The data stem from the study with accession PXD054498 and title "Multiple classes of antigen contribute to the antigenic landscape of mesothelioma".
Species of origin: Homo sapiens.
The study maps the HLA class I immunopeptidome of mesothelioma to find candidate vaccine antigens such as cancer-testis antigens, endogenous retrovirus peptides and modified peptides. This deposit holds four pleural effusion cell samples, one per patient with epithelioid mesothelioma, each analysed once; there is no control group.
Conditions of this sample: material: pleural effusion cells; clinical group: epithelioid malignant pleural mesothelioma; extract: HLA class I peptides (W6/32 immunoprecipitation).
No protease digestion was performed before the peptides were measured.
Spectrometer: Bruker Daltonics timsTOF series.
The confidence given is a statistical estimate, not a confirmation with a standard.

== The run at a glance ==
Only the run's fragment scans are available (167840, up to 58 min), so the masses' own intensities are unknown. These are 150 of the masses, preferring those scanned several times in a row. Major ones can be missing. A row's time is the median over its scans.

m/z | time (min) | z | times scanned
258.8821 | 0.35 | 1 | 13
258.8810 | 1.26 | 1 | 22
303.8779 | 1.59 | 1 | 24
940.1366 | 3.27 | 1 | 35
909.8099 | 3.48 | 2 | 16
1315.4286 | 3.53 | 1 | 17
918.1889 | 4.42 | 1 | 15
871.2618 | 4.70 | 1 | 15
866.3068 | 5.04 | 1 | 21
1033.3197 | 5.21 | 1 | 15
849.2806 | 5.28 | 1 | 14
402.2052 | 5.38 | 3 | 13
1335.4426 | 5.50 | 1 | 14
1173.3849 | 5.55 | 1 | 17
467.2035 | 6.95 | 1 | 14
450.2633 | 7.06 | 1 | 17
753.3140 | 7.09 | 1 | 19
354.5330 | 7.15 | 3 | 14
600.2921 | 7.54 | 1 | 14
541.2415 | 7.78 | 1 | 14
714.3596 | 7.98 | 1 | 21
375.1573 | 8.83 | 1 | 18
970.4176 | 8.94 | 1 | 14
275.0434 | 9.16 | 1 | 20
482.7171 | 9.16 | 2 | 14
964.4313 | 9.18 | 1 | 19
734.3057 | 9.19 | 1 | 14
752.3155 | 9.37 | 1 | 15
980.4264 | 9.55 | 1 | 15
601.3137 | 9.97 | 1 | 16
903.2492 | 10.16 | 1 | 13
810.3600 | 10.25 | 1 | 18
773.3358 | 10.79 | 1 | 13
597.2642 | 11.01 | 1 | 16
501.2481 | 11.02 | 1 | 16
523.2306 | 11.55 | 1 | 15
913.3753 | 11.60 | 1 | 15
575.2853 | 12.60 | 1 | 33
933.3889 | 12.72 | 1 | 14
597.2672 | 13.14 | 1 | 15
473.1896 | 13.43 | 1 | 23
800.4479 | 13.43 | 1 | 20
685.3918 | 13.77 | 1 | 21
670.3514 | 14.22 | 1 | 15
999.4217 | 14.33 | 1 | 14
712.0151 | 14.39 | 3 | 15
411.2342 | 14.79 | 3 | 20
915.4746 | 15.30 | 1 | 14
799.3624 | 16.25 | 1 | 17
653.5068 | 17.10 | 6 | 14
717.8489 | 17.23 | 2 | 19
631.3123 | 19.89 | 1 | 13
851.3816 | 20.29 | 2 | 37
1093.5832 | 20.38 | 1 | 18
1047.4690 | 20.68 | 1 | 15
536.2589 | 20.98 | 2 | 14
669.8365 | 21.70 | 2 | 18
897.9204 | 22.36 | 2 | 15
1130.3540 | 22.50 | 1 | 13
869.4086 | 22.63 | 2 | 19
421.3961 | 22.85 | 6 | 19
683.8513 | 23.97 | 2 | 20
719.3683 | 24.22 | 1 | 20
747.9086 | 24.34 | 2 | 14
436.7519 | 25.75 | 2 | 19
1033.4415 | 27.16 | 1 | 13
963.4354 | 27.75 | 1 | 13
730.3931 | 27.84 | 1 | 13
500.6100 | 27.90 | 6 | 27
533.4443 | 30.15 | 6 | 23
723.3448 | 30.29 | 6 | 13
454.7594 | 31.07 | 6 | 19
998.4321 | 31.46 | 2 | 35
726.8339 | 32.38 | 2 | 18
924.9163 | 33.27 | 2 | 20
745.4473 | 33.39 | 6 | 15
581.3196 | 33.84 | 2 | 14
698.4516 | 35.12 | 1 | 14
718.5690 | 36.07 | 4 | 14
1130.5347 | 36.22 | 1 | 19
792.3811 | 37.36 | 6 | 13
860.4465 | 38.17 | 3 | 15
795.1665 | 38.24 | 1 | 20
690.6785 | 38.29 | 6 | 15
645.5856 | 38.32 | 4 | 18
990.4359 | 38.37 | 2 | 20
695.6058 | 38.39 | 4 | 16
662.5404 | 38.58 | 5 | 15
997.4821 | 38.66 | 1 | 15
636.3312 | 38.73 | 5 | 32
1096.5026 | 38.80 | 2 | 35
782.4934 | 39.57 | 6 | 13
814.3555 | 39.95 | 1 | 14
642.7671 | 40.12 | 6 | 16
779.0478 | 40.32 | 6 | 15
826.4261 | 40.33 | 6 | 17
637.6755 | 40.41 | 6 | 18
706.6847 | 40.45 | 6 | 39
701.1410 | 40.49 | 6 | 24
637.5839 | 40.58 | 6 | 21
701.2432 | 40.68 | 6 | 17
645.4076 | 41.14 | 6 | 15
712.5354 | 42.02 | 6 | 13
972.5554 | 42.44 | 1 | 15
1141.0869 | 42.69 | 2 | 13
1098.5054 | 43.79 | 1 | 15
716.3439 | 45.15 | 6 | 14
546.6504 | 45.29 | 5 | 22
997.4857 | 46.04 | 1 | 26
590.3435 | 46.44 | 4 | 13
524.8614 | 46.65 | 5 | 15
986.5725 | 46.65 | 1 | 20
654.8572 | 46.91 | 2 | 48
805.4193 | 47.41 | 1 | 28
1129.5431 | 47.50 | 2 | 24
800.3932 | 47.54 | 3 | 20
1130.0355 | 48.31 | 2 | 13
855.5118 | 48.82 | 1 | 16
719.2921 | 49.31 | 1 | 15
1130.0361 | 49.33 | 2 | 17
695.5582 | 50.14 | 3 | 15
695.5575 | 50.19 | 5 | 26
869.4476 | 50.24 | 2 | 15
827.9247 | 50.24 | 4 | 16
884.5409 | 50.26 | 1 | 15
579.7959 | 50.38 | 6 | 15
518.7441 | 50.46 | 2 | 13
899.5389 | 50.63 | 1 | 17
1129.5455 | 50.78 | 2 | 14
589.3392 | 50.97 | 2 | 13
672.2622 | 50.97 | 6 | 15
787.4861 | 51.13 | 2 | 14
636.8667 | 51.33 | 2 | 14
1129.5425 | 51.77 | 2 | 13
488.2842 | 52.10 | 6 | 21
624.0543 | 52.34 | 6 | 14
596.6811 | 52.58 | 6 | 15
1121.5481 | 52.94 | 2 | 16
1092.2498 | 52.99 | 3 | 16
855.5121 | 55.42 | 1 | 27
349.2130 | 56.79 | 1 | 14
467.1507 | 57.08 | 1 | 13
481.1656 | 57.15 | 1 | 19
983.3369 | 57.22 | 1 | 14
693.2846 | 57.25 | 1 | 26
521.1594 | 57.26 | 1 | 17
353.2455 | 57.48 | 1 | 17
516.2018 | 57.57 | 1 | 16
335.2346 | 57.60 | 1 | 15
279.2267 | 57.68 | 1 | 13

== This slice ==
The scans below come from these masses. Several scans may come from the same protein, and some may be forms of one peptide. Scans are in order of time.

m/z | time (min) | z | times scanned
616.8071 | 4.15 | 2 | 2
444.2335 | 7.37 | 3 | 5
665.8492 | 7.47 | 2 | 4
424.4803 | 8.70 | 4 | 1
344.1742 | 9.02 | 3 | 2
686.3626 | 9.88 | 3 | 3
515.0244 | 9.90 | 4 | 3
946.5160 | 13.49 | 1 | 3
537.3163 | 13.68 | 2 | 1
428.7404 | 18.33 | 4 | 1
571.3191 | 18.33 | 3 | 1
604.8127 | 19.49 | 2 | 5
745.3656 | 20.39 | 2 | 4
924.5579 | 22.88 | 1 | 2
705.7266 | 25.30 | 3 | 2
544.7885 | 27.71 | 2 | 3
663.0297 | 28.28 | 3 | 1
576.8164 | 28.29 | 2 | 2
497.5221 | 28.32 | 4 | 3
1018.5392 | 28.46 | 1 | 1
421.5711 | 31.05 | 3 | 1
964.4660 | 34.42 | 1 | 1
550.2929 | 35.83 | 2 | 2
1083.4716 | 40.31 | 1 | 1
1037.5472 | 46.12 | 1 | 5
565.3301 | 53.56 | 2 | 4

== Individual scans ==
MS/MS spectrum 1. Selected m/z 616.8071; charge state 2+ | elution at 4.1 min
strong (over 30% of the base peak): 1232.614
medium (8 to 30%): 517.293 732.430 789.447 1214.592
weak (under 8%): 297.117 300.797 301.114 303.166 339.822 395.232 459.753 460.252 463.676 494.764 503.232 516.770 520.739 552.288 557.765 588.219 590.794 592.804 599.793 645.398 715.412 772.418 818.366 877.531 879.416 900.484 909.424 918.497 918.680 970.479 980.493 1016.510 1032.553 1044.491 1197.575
Peak annotations: [(303.166, "y2+ +QR"), (517.293, "y4+ +TL"), (645.398, "y5+ +K"), (732.430, "y6+ +S"), (789.447, "y7+ +G"), (395.232, "y7++"), (918.497, "y8+ +E"), (459.753, "y8++"), (1032.553, "y9+ +N"), (516.770, "y9++"), (552.288, "y10++ +A"), (588.219, "b6+"), (715.412, "y6-NH3+"), (772.418, "y7-NH3+"), (900.484, "y8-H2O+"), (297.117, "b3-H2O+"), (520.739, "b10-H2O++"), (1232.614, "prec+"), (301.114, "int(NEG)")]
Candidate peptides:
1. EANEGSKTLQR 99%
Protein: Cytohesin-2 (CYTH2, Q99418)

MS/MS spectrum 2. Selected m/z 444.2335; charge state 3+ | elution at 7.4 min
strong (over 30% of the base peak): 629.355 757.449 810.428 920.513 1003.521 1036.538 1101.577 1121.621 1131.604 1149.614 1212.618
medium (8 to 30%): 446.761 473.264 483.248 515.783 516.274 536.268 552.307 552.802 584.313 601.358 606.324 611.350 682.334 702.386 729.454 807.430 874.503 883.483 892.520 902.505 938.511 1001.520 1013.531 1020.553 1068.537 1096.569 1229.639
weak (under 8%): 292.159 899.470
Peak annotations: [(682.334, "y6+"), (810.428, "y7+ +K"), (1101.577, "y9+ +YK"), (1229.639, "y10+ +Q"), (1036.538, "b9+"), (1149.614, "b10+ +L"), (920.513, "y8-H2O+"), (1212.618, "y10-NH3+"), (606.324, "y10-H2O++"), (1131.604, "b10-H2O+"), (1121.621, "a10+"), (292.159, "int(YK)")]
Candidate peptides:
1. TQYKKGKDSLY 99%
Protein: Large ribosomal subunit protein eL42 (RPL36A, P83881) (or a close relative)

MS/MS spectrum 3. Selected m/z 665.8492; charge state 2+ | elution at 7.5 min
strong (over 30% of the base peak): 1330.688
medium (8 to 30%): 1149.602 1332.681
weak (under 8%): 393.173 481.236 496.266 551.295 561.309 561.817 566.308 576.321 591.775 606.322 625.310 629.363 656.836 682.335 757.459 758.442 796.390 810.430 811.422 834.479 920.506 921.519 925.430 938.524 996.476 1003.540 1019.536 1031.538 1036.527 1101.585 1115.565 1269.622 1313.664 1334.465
The same neutral mass as scan 2, at another charge and at about the same time. The peaks in common include scan 2's b9+, b10+, y6+, y7+ and y9+.
Peak annotations: [(625.310, "y5+"), (682.335, "y6+ +G"), (810.430, "y7+ +K"), (938.524, "y8+ +K"), (1101.585, "y9+ +Y"), (551.295, "y9++"), (393.173, "b3+ +TQY"), (834.479, "b7+"), (1036.527, "b9+ +DS"), (1149.602, "b10+ +L"), (920.506, "y8-H2O+"), (606.322, "y10-H2O++"), (566.308, "b10-H2O++"), (656.836, "prec-H2O++"), (1330.688, "prec+"), (811.422, "y7+ M+1"), (921.519, "y8-H2O+ M+1")]
Candidate peptides:
1. TQYKKGKDSLY 99%
Protein: Large ribosomal subunit protein eL42 (RPL36A, P83881) (or a close relative)

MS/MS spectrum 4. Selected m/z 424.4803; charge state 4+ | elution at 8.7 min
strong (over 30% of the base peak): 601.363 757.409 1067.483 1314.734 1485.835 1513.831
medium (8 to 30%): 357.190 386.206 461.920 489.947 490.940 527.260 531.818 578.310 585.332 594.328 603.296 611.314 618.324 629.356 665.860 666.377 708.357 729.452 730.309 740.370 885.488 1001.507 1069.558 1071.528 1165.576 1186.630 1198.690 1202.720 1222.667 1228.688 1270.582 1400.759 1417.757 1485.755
Against scan 3, this peptide measures about 364.21 Da heavier. Moved by the same mass: that scan's b7+ to 1198.690 (b10+ here), b9+ to 1400.759 (b12+ here), b10+ to 1513.831 (b13+ here).
Peak annotations: [(665.860, "y11++"), (594.328, "b5+"), (757.409, "b6+ +Y"), (885.488, "b7+ +K"), (1198.690, "b10+ +KGK"), (1400.759, "b12+ +DS"), (1513.831, "b13+ +L"), (740.370, "b6-NH3+"), (1485.835, "a13+")]
Candidate peptides:
1. HKVTQYKKGKDSLY 98%
Protein: Large ribosomal subunit protein eL42 (RPL36A, P83881) (or a close relative)

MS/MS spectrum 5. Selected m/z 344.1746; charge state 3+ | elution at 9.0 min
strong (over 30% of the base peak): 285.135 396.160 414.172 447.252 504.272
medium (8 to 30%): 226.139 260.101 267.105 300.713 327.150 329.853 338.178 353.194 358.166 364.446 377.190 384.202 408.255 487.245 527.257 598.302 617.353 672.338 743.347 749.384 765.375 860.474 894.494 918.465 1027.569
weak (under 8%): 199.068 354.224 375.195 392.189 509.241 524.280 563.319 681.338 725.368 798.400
Peak annotations: [(447.252, "y4+"), (504.272, "y5+ +G"), (617.353, "y6+ +L"), (285.135, "b2+ +HF"), (414.172, "b3+ +E"), (527.257, "b4+ +L"), (487.245, "y5-NH3+"), (396.160, "b3-H2O+"), (509.241, "b4-H2O+"), (338.178, "prec-H2O+++"), (358.166, "int(GGDK)")]
Candidate peptides:
1. HFELGGDKK 75%
Protein: Large ribosomal subunit protein eL42 (RPL36A, P83881) (or a close relative), if the peptide is right

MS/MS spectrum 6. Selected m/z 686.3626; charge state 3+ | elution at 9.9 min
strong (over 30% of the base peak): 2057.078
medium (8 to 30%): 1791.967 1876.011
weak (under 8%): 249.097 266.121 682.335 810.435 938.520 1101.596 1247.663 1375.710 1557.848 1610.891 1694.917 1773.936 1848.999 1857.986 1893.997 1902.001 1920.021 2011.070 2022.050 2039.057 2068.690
Compared with scan 3, the neutral mass is about 726.38 Da heavier. The peaks in common include scan 3's y6+, y7+, y8+ and y9+. Moved by the same mass: scan 3's b10+ to 1876.011 (b16+ here).
Peak annotations: [(682.335, "y6+"), (810.435, "y7+ +K"), (938.520, "y8+ +K"), (1101.596, "y9+ +Y"), (1557.848, "y13+"), (1694.917, "y14+ +H"), (1791.967, "y15+ +P"), (1920.021, "y16+ +Q"), (266.121, "b2+ +HQ"), (1247.663, "b10+"), (1876.011, "b16+"), (1773.936, "y15-H2O+"), (1902.001, "y16-H2O+"), (249.097, "b2-NH3+"), (1857.986, "b16-H2O+"), (2057.078, "prec+")]
Candidate peptides:
1. HQPHKVTQYKKGKDSLY 99%
Protein: Large ribosomal subunit protein eL42 (RPL36A, P83881) (or a close relative)

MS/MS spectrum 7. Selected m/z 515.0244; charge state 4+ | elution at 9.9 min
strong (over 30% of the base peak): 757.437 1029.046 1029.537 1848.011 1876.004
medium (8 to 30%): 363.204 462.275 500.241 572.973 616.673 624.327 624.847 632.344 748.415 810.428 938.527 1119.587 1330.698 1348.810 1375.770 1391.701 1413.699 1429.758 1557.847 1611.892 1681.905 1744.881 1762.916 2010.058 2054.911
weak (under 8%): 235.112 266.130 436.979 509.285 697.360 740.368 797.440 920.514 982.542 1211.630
The same neutral mass as scan 6, at another charge and at about the same time. The peaks in common include that scan's b16+, y7+, y8+ and y13+.
Peak annotations: [(810.428, "y7+"), (938.527, "y8+ +K"), (1330.698, "y11+ +TQY"), (1429.758, "y12+ +V"), (1557.847, "y13+ +K"), (266.130, "b2+ +HQ"), (500.241, "b4+ +PH"), (1119.587, "b9+"), (624.327, "b10++ +K"), (1375.770, "b11+ +K"), (1762.916, "b15+"), (1876.004, "b16+ +L"), (920.514, "y8-H2O+"), (1211.630, "y10-H2O+"), (1744.881, "b15-H2O+"), (1848.011, "a16+"), (1029.046, "prec++"), (462.275, "int(PHKV)"), (1029.537, "prec++ M+1")]
Candidate peptides:
1. HQPHKVTQYKKGKDSLY 99%
Protein: Large ribosomal subunit protein eL42 (RPL36A, P83881) (or a close relative)

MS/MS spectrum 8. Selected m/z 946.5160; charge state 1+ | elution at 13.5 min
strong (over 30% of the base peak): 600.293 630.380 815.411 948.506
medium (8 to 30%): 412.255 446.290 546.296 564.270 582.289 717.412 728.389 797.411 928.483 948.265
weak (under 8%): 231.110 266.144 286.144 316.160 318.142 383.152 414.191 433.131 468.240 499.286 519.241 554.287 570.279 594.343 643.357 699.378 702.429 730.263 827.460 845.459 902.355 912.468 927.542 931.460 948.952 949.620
Peak annotations: [(446.290, "y4+"), (630.380, "y6+ +PS"), (717.412, "y7+ +S"), (845.459, "y8+ +Q"), (414.191, "b4+"), (600.293, "b6+ +SV"), (728.389, "b7+ +K"), (815.411, "b8+ +S"), (699.378, "y7-H2O+"), (827.460, "y8-H2O+"), (582.289, "b6-H2O+"), (797.411, "b8-H2O+"), (928.483, "prec-H2O+"), (412.255, "int(PSVK)"), (499.286, "int(PSVKS)")]
Candidate peptides:
1. TQSPSVKSL 99%
Protein: U3 small nucleolar RNA-associated protein 14 homolog A (UTP14A, Q9BVJ6)

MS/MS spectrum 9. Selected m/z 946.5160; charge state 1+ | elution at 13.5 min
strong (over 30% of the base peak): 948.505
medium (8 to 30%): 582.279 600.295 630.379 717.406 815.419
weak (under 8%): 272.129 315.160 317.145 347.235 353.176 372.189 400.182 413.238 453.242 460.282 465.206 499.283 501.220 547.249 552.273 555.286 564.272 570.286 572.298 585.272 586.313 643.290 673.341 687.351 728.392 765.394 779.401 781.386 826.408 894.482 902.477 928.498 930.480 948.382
Same precursor as scan 8 and at about the same time. Shared peaks include scan 8's b6+, b7+, b8+, y6+ and y7+.
Peak annotations: [(347.235, "y3+ +KSL"), (630.379, "y6+ +PSV"), (717.406, "y7+ +S"), (317.145, "b3+ +TQS"), (501.220, "b5+ +PS"), (600.295, "b6+ +V"), (728.392, "b7+ +K"), (815.419, "b8+ +S"), (582.279, "b6-H2O+"), (572.298, "a6+"), (928.498, "prec-H2O+"), (400.182, "int(QSPS)"), (499.283, "int(PSVKS)")]
Candidate peptides:
1. TQSPSVKSL 99%
Protein: U3 small nucleolar RNA-associated protein 14 homolog A (UTP14A, Q9BVJ6)

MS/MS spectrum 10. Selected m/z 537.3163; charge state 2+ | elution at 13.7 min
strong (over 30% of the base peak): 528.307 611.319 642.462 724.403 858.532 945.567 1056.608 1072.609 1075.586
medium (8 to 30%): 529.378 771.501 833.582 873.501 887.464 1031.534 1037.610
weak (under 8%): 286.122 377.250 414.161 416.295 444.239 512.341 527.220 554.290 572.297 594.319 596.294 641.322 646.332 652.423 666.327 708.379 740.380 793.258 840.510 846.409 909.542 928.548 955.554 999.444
Peak annotations: [(416.295, "y3+ +LKR"), (529.378, "y4+ +I"), (642.462, "y5+ +L"), (771.501, "y6+ +E"), (858.532, "y7+ +S"), (945.567, "y8+ +S"), (377.250, "y6-H2O++"), (928.548, "y8-NH3+"), (414.161, "b4-H2O+"), (528.307, "prec-H2O++")]
Candidate peptides:
1. QSSELILKR 99%
Protein: N-myc proto-oncogene protein (MYCN, P04198)

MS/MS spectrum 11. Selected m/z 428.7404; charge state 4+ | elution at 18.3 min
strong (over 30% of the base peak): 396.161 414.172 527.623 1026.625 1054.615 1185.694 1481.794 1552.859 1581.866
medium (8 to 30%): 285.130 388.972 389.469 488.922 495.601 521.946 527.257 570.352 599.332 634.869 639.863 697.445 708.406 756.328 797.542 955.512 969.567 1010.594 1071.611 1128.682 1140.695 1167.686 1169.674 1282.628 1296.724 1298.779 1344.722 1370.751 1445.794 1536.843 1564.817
Peak annotations: [(1128.682, "y10+"), (1185.694, "y11+ +G"), (1298.779, "y12+ +L"), (285.130, "b2+ +HF"), (414.172, "b3+ +E"), (527.257, "b4+ +L"), (756.328, "b7+ +GGD"), (1296.724, "b11+"), (1481.794, "b13+ +GQ"), (527.623, "b14+++ +V"), (1054.615, "y9-NH3+"), (1167.686, "y11-H2O+"), (396.161, "b3-H2O+"), (639.863, "b11-H2O++")]
Candidate peptides:
1. HFELGGDKKRKGQVI 99%
Protein: Large ribosomal subunit protein eL42 (RPL36A, P83881) (or a close relative)

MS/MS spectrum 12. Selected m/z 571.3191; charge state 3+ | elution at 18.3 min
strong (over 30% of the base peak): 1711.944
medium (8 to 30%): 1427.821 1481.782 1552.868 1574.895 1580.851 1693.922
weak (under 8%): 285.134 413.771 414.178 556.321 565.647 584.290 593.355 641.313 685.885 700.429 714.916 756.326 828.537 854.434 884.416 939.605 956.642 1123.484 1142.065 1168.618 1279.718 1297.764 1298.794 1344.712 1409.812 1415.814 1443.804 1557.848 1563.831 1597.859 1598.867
Same neutral mass as scan 11, in a different charge state and at about the same time. Recurring here: scan 11's b2+, b3+, b7+, b13+ and y12+.
Peak annotations: [(700.429, "y6+"), (828.537, "y7+ +K"), (956.642, "y8+ +K"), (593.355, "y11++ +GGD"), (1298.794, "y12+ +L"), (1427.821, "y13+ +E"), (1574.895, "y14+ +F"), (285.134, "b2+ +HF"), (414.178, "b3+ +E"), (584.290, "b5+ +LG"), (641.313, "b6+ +G"), (756.326, "b7+ +D"), (884.416, "b8+ +K"), (1168.618, "b10+ +KR"), (1481.782, "b13+ +KGQ"), (1580.851, "b14+ +V"), (939.605, "y8-NH3+"), (556.321, "y10-NH3++"), (1409.812, "y13-H2O+"), (1557.848, "y14-NH3+"), (1279.718, "b11-NH3+"), (1563.831, "b14-NH3+"), (1552.868, "a14+"), (565.647, "prec-NH3+++"), (1711.944, "prec+")]
Candidate peptides:
1. HFELGGDKKRKGQVI 99%
Protein: Large ribosomal subunit protein eL42 (RPL36A, P83881) (or a close relative)

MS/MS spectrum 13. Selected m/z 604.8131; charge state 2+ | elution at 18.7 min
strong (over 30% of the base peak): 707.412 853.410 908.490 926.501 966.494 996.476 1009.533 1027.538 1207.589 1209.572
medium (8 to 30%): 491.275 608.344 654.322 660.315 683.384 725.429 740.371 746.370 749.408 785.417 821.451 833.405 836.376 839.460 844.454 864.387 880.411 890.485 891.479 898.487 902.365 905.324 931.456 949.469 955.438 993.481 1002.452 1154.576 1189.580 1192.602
Peak annotations: [(853.410, "y7+"), (966.494, "y8+ +I"), (725.429, "b6+"), (839.460, "b7+ +N"), (926.501, "b8+ +S"), (1027.538, "b9+ +T"), (836.376, "y7-NH3+"), (949.469, "y8-NH3+"), (608.344, "b5-H2O+"), (707.412, "b6-H2O+"), (821.451, "b7-H2O+"), (908.490, "b8-H2O+"), (1009.533, "b9-H2O+")]
Candidate peptides:
1. ELINRVNSTY 99%
Protein: Guanine nucleotide exchange factor VAV3 (VAV3, Q9UKW4)

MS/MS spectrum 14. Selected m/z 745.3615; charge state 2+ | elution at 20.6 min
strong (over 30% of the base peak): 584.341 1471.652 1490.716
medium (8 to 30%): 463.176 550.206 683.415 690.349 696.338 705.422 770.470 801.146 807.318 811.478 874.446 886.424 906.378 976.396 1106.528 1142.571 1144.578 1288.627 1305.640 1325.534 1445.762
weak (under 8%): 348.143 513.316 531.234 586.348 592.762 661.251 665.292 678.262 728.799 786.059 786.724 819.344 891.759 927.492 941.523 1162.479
Peak annotations: [(584.341, "y5+"), (683.415, "y6+ +V"), (811.478, "y7+ +Q"), (1142.571, "y10+ +DSE"), (1305.640, "y11+ +Y"), (348.143, "b3+ +SPY"), (463.176, "b4+ +D"), (550.206, "b5+ +S"), (807.318, "b7+ +EQ"), (906.378, "b8+ +V"), (1288.627, "y11-NH3+"), (661.251, "b6-H2O+")]
Candidate peptides:
1. SPYDSEQVPQALR 99%
Protein: Neutrophil cytosol factor 4 (NCF4, Q15080)

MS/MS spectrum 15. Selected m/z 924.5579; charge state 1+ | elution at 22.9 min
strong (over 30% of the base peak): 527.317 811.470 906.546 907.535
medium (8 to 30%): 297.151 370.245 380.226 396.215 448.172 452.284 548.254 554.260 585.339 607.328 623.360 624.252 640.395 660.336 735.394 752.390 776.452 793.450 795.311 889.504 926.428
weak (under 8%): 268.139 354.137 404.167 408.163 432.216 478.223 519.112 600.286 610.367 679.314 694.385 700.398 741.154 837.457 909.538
Peak annotations: [(527.317, "y6+"), (640.395, "y7+ +I"), (623.360, "b6+"), (694.385, "b7+ +A"), (793.450, "b8+ +V"), (776.452, "b8-NH3+"), (370.245, "a3+"), (906.546, "prec-H2O+"), (907.535, "prec-NH3+"), (297.151, "int(PAGA)"), (396.215, "int(PAGAV)")]
Candidate peptides:
1. QRIPAGAVL 99%
Protein: Thromboxane-A synthase (TBXAS1, P24557)

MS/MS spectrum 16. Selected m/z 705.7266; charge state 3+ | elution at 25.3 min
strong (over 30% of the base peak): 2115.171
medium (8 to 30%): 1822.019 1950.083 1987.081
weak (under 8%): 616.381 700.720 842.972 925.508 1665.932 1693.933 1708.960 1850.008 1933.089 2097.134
Peak annotations: [(616.381, "y10++"), (1850.008, "y16+"), (925.508, "y16++"), (1987.081, "y17+ +H"), (1708.960, "b15+"), (1822.019, "b16+ +I"), (1950.083, "b17+ +Q"), (842.972, "y15-H2O++"), (1933.089, "b17-NH3+"), (2115.171, "prec+")]
Candidate peptides:
1. KHFELGGDKKRKGQVIQF 90%
Protein: Large ribosomal subunit protein eL42 (RPL36A, P83881) (or a close relative)

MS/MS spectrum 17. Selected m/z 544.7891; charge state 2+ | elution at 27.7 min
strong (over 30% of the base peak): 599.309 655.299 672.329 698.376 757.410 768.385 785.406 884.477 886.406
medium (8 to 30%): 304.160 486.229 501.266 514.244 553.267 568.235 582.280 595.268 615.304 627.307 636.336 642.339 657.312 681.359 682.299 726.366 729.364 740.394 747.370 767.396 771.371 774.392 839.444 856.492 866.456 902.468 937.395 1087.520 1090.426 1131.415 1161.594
Peak annotations: [(304.160, "y2+ +VW"), (774.392, "y7+"), (902.468, "y8+ +K"), (501.266, "b5+"), (615.304, "b6+ +N"), (672.329, "b7+ +G"), (785.406, "b8+ +I"), (884.477, "b9+ +V"), (655.299, "b7-NH3+"), (767.396, "b8-H2O+"), (768.385, "b8-NH3+"), (866.456, "b9-H2O+"), (757.410, "a8+"), (856.492, "a9+")]
Candidate peptides:
1. SVKDANGIVW 99%
Protein: Integrator complex subunit 7 (INTS7, Q9NVH2)

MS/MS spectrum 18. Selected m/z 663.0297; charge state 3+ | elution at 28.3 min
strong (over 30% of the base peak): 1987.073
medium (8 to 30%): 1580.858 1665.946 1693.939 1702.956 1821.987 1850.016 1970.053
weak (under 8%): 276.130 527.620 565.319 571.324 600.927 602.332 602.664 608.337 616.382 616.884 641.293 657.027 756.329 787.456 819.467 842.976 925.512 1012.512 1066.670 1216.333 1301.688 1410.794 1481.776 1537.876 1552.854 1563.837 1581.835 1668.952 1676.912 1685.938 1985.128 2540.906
Relative to scan 16, this peptide measures about 128.09 Da lighter. Shared peaks include scan 16's y10++, y16+ and y16++. Shifted by that mass: that scan's b15+ to 1580.858 (b14+ here), b16+ to 1693.939 (b15+ here), b17+ to 1821.987 (b16+ here).
Peak annotations: [(819.467, "y7+"), (616.382, "y10++ +KKR"), (787.456, "y14++"), (1702.956, "y15+ +E"), (1850.016, "y16+ +F"), (925.512, "y16++"), (641.293, "b6+"), (756.329, "b7+ +D"), (1012.512, "b9+ +KK"), (1481.776, "b13+"), (1580.858, "b14+ +V"), (1693.939, "b15+ +I"), (1821.987, "b16+ +Q"), (276.130, "y2-H2O+"), (1685.938, "y15-NH3+"), (842.976, "y15-H2O++"), (1563.837, "b14-NH3+"), (1676.912, "b15-NH3+"), (1552.854, "a14+"), (1665.946, "a15+"), (657.027, "prec-H2O+++"), (1987.073, "prec+")]
Candidate peptides:
1. HFELGGDKKRKGQVIQF 99%
Protein: Large ribosomal subunit protein eL42 (RPL36A, P83881) (or a close relative)

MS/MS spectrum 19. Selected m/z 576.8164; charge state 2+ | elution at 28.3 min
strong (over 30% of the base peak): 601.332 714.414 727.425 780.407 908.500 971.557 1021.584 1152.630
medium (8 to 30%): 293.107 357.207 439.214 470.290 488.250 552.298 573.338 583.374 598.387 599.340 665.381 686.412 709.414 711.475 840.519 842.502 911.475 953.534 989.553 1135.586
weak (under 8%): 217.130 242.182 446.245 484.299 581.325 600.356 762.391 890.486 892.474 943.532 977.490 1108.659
Peak annotations: [(439.214, "y3+ +KEY"), (552.298, "y4+ +I"), (665.381, "y5+ +I"), (780.407, "y6+ +D"), (908.500, "y7+ +K"), (1021.584, "y8+ +L"), (488.250, "b4+"), (601.332, "b5+ +I"), (714.414, "b6+ +I"), (842.502, "b7+ +K"), (971.557, "b8+ +E"), (293.107, "y2-H2O+"), (762.391, "y6-H2O+"), (890.486, "y7-H2O+"), (446.245, "y7-NH3++"), (953.534, "b8-H2O+"), (573.338, "a5+"), (686.412, "a6+"), (1152.630, "prec+"), (242.182, "int(LK)"), (357.207, "int(LKD)"), (470.290, "int(LKDI)")]
Candidate peptides:
1. MLKDIIKEY 99%
Protein: Melanoma-associated antigen D2 (MAGED2, Q9UNF1)

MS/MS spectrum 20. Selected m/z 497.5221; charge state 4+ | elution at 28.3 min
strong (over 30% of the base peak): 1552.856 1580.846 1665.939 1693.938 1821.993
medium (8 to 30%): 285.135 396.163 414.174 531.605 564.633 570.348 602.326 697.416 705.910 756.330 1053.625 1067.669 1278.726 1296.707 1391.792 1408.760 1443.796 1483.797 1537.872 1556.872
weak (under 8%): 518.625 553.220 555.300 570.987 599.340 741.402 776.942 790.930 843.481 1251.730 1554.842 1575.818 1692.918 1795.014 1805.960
Same neutral mass as scan 18, in a different charge state and at about the same time. Recurring here: scan 18's b7+, b14+, b15+ and b16+.
Peak annotations: [(285.135, "b2+ +HF"), (414.174, "b3+ +E"), (756.330, "b7+"), (1296.707, "b11+"), (741.402, "b13++ +GQ"), (1580.846, "b14+ +V"), (790.930, "b14++"), (1693.938, "b15+ +I"), (1821.993, "b16+ +Q"), (1443.796, "y13-NH3+"), (1556.872, "y14-NH3+"), (396.163, "b3-H2O+"), (1552.856, "a14+"), (1665.939, "a15+")]
Candidate peptides:
1. HFELGGDKKRKGQVIQF 99%
Protein: Large ribosomal subunit protein eL42 (RPL36A, P83881) (or a close relative)

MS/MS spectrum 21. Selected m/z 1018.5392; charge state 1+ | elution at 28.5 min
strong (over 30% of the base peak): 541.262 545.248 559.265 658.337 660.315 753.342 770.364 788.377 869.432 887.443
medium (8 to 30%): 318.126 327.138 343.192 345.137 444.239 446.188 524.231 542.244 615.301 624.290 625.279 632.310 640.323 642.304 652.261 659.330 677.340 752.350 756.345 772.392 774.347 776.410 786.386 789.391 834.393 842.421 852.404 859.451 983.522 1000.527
Peak annotations: [(343.192, "b3+ +TQL"), (444.239, "b4+ +T"), (559.265, "b5+ +D"), (660.315, "b6+ +T"), (788.377, "b7+ +Q"), (887.443, "b8+ +V"), (658.337, "y6-H2O+"), (659.330, "y6-NH3+"), (772.392, "y7-NH3+"), (541.262, "b5-H2O+"), (542.244, "b5-NH3+"), (642.304, "b6-H2O+"), (770.364, "b7-H2O+"), (869.432, "b8-H2O+"), (632.310, "a6+"), (859.451, "a8+"), (1000.527, "prec-H2O+"), (318.126, "int(TDT)"), (345.137, "int(DTQ)"), (446.188, "int(TDTQ)"), (789.391, "b7+ M+1")]
Candidate peptides:
1. TQLTDTQVL 99%
Protein: Melanoma-associated antigen D2 (MAGED2, Q9UNF1)

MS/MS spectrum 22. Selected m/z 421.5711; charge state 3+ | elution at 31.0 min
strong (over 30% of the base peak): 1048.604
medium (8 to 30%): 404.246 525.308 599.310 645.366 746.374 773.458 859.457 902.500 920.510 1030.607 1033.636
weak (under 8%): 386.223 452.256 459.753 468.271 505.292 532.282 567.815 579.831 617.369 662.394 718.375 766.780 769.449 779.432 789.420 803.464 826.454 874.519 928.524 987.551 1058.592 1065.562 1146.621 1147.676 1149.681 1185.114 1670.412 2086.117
Peak annotations: [(404.246, "y3+ +KEK"), (1048.604, "y8+"), (1147.676, "y9+ +V"), (599.310, "b5+"), (746.374, "b6+ +F"), (859.457, "b7+ +L"), (987.551, "b8+ +K"), (459.753, "y7-NH3++"), (718.375, "a6+"), (532.282, "int(IRDF)")]
Candidate peptides:
1. DVIRDFLKEK 99%
Protein: U3 small nucleolar RNA-associated protein 14 homolog A (UTP14A, Q9BVJ6) (or a close relative)

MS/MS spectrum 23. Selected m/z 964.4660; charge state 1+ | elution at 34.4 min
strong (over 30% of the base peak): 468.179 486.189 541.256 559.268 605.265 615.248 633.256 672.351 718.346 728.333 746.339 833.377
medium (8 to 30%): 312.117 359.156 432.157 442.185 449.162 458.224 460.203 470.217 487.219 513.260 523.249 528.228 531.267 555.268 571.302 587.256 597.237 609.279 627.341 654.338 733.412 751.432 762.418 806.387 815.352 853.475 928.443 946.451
Peak annotations: [(486.189, "b5+"), (633.256, "b6+ +F"), (746.339, "b7+ +L"), (833.377, "b8+ +S"), (468.179, "b5-H2O+"), (615.248, "b6-H2O+"), (728.333, "b7-H2O+"), (815.352, "b8-H2O+"), (605.265, "a6+"), (718.346, "a7+"), (946.451, "prec-H2O+")]
Candidate peptides:
1. SHSSSFLSL 99%
Protein: Nonsense-mediated mRNA decay factor SMG7 (SMG7, Q92540)

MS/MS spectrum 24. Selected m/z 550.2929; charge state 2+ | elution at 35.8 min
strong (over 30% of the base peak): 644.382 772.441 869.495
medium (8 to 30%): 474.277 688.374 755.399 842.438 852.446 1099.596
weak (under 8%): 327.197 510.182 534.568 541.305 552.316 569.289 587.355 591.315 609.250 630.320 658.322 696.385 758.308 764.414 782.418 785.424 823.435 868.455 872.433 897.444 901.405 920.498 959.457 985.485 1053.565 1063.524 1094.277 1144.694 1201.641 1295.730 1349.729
Peak annotations: [(474.277, "y3+ +RIW"), (587.355, "y4+ +L"), (644.382, "y5+ +G"), (772.441, "y6+ +Q"), (869.495, "y7+ +P"), (782.418, "b7+"), (755.399, "y6-NH3+"), (764.414, "b7-H2O+"), (552.316, "int(PQGLR)")]
Candidate peptides:
1. ETPQGLRIW 99%
Protein: Holliday junction recognition protein (HJURP, Q8NCD3)

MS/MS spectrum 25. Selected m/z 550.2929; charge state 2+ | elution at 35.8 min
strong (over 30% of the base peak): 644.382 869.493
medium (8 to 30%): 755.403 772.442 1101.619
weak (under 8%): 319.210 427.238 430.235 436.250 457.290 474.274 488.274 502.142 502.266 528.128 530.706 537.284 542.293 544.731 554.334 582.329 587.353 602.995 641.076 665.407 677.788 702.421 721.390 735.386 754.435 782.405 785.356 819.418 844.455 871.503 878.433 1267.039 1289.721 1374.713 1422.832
The same precursor as scan 24 and at about the same time. Shared peaks include scan 24's b7+, y3+, y4+, y5+, y6+ and y7+.
Peak annotations: [(474.274, "y3+ +RIW"), (587.353, "y4+ +L"), (644.382, "y5+ +G"), (772.442, "y6+ +Q"), (869.493, "y7+ +P"), (782.405, "b7+"), (755.403, "y6-NH3+"), (665.407, "int(PQGLRI)")]
Candidate peptides:
1. ETPQGLRIW 99%
Protein: Holliday junction recognition protein (HJURP, Q8NCD3)

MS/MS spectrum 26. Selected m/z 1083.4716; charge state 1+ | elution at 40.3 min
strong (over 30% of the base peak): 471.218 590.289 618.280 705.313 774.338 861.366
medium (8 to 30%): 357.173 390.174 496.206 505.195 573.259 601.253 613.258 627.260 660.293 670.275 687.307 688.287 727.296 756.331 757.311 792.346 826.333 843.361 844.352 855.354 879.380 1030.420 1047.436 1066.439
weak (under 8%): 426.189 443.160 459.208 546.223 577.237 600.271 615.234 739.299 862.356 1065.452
Peak annotations: [(613.258, "y5+"), (727.296, "y6+ +N"), (855.354, "y7+ +Q"), (357.173, "b3+ +DLQ"), (471.218, "b4+ +N"), (618.280, "b5+ +F"), (705.313, "b6+ +S"), (792.346, "b7+ +S"), (879.380, "b8+ +S"), (600.271, "b5-H2O+"), (601.253, "b5-NH3+"), (687.307, "b6-H2O+"), (688.287, "b6-NH3+"), (774.338, "b7-H2O+"), (861.366, "b8-H2O+"), (862.356, "b8-NH3+"), (590.289, "a5+"), (1065.452, "prec-H2O+"), (1066.439, "prec-NH3+"), (390.174, "int(QNF)")]
Candidate peptides:
1. DLQNFSSSW 75%
2. DIQNFSSSW 20%
Protein: Smoothelin-like protein 2 (SMTNL2, Q2TAL5) (or a close relative)

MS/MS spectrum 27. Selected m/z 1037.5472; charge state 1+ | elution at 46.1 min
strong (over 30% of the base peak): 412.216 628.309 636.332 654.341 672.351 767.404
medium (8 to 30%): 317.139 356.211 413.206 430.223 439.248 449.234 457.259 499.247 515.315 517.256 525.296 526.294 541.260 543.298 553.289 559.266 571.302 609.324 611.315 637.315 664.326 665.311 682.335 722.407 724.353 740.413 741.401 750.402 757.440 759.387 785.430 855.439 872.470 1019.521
Peak annotations: [(682.335, "y6+"), (356.211, "b3+ +EII"), (457.259, "b4+ +T"), (571.302, "b5+ +N"), (672.351, "b6+ +T"), (785.430, "b7+ +L"), (872.470, "b8+ +S"), (449.234, "y4-H2O+"), (664.326, "y6-H2O+"), (665.311, "y6-NH3+"), (439.248, "b4-H2O+"), (553.289, "b5-H2O+"), (654.341, "b6-H2O+"), (855.439, "b8-NH3+"), (757.440, "a7+"), (1019.521, "prec-H2O+"), (317.139, "int(TNT)"), (430.223, "int(ITNT)")]
Candidate peptides:
1. EIITNTLSF 99%
Protein: Thromboxane-A synthase (TBXAS1, P24557)

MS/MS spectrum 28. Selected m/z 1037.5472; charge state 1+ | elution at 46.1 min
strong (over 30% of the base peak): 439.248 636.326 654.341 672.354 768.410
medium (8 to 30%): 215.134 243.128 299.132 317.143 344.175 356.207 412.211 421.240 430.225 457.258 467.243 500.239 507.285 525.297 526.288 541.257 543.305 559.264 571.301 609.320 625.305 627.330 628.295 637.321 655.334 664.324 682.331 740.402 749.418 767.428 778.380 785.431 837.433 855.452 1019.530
Same precursor as scan 27 and at about the same time. The peaks in common include scan 27's b3+, b4+, b5+, b6+, b7+ and y6+.
Peak annotations: [(467.243, "y4+"), (682.331, "y6+ +TN"), (243.128, "b2+ +EI"), (356.207, "b3+ +I"), (457.258, "b4+ +T"), (571.301, "b5+ +N"), (672.354, "b6+ +T"), (785.431, "b7+ +L"), (664.324, "y6-H2O+"), (778.380, "y7-NH3+"), (439.248, "b4-H2O+"), (654.341, "b6-H2O+"), (767.428, "b7-H2O+"), (768.410, "b7-NH3+"), (215.134, "a2+"), (543.305, "a5+"), (1019.530, "prec-H2O+"), (299.132, "int(TNT-H2O)"), (317.143, "int(TNT)"), (430.225, "int(ITNT)"), (655.334, "b6-H2O+ M+1")]
Candidate peptides:
1. EIITNTLSF 99%
Protein: Thromboxane-A synthase (TBXAS1, P24557)

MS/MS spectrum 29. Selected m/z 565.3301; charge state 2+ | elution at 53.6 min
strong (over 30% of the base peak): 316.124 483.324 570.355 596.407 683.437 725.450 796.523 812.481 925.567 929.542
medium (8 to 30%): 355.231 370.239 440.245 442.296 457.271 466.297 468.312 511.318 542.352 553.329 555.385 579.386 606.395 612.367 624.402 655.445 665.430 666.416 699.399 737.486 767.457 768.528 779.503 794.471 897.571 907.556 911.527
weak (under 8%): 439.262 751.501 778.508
Peak annotations: [(929.542, "y7+"), (457.271, "b4+"), (570.355, "b5+ +I"), (683.437, "b6+ +L"), (796.523, "b7+ +L"), (925.567, "b8+ +E"), (316.124, "y2-H2O+"), (911.527, "y7-H2O+"), (439.262, "b4-H2O+"), (440.245, "b4-NH3+"), (553.329, "b5-NH3+"), (665.430, "b6-H2O+"), (666.416, "b6-NH3+"), (778.508, "b7-H2O+"), (779.503, "b7-NH3+"), (907.556, "b8-H2O+"), (655.445, "a6+"), (768.528, "a7+"), (897.571, "a8+"), (355.231, "int(QIL)"), (370.239, "int(IKQ)"), (468.312, "int(QILL)"), (483.324, "int(IKQI)")]
Candidate peptides:
1. SIKQILLEW 99%
Protein: Smoothelin-like protein 2 (SMTNL2, Q2TAL5)

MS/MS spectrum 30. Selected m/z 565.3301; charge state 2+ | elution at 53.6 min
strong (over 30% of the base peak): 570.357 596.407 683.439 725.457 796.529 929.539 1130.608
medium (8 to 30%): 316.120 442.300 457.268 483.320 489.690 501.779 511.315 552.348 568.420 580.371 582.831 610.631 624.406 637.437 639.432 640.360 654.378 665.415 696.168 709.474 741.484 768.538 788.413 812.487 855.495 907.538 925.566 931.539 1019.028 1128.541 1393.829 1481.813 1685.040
Same precursor as scan 29 and at about the same time. Recurring here: scan 29's b5+, b6+, b7+, b8+ and y7+.
Peak annotations: [(929.539, "y7+"), (570.357, "b5+"), (683.439, "b6+ +L"), (796.529, "b7+ +L"), (925.566, "b8+ +E"), (552.348, "b5-H2O+"), (768.538, "a7+"), (483.320, "int(IKQI)")]
Candidate peptides:
1. SIKQILLEW 99%
Protein: Smoothelin-like protein 2 (SMTNL2, Q2TAL5)

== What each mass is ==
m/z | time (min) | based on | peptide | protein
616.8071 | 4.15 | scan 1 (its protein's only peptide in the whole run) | EANEGSKTLQR | CYTH2 (rests on one peptide)
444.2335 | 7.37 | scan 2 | TQYKKGKDSLY | RPL36A (or a close relative)
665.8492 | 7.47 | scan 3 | TQYKKGKDSLY | RPL36A (or a close relative)
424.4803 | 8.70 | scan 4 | HKVTQYKKGKDSLY | RPL36A (or a close relative)
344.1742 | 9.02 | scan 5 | HFELGGDKK (uncertain) | RPL36A (or a close relative), if the peptide is right
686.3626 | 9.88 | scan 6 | HQPHKVTQYKKGKDSLY | RPL36A (or a close relative)
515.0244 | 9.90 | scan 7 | HQPHKVTQYKKGKDSLY | RPL36A (or a close relative)
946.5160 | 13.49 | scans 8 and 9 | TQSPSVKSL | UTP14A
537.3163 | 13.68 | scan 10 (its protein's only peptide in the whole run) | QSSELILKR | MYCN (rests on one peptide)
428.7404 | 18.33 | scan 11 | HFELGGDKKRKGQVI | RPL36A (or a close relative)
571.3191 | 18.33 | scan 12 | HFELGGDKKRKGQVI | RPL36A (or a close relative)
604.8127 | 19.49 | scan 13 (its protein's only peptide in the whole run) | ELINRVNSTY | VAV3 (rests on one peptide)
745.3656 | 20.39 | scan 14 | SPYDSEQVPQALR | NCF4
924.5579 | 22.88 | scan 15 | QRIPAGAVL | TBXAS1
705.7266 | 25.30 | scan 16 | KHFELGGDKKRKGQVIQF | RPL36A (or a close relative)
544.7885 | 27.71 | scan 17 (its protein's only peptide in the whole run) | SVKDANGIVW | INTS7 (rests on one peptide)
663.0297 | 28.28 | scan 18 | HFELGGDKKRKGQVIQF | RPL36A (or a close relative)
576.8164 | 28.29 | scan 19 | MLKDIIKEY | MAGED2
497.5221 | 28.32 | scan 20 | HFELGGDKKRKGQVIQF | RPL36A (or a close relative)
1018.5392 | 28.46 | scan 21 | TQLTDTQVL | MAGED2
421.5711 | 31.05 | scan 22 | DVIRDFLKEK | UTP14A (or a close relative)
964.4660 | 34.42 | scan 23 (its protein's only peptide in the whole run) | SHSSSFLSL | SMG7 (rests on one peptide)
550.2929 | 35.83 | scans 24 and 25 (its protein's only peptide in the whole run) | ETPQGLRIW | HJURP (rests on one peptide)
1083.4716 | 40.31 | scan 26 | DLQNFSSSW (I or L uncertain) | SMTNL2 (or a close relative)
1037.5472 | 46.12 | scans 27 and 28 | EIITNTLSF | TBXAS1
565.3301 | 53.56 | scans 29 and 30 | SIKQILLEW | SMTNL2

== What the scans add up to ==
- Scans 2, 3, 4, 6, 7, 11, 12, 16, 18 and 20: 6 peptides of Large ribosomal subunit protein eL42 (RPL36A, P83881). These scans cover residues 18-34 and 89-106 of its 106 residues. Each could also come from a close relative. Scan 5 may belong here too.
- Scans 8, 9 and 22: 2 peptides of U3 small nucleolar RNA-associated protein 14 homolog A (UTP14A, Q9BVJ6). These scans cover residues 567-575 and 603-612 of its 771 residues. 1 of the peptides could also come from a close relative.
- Scans 15, 27 and 28: 2 peptides of Thromboxane-A synthase (TBXAS1, P24557). These scans cover residues 344-352 and 423-431 of its 533 residues.
- Scans 19 and 21: 2 peptides of Melanoma-associated antigen D2 (MAGED2, Q9UNF1). These scans cover residues 87-95 and 305-313 of its 606 residues.
- Scans 26, 29 and 30: 2 peptides of Smoothelin-like protein 2 (SMTNL2, Q2TAL5). These scans cover residues 352-360 and 372-380 of its 461 residues. 1 of the peptides could also come from a close relative.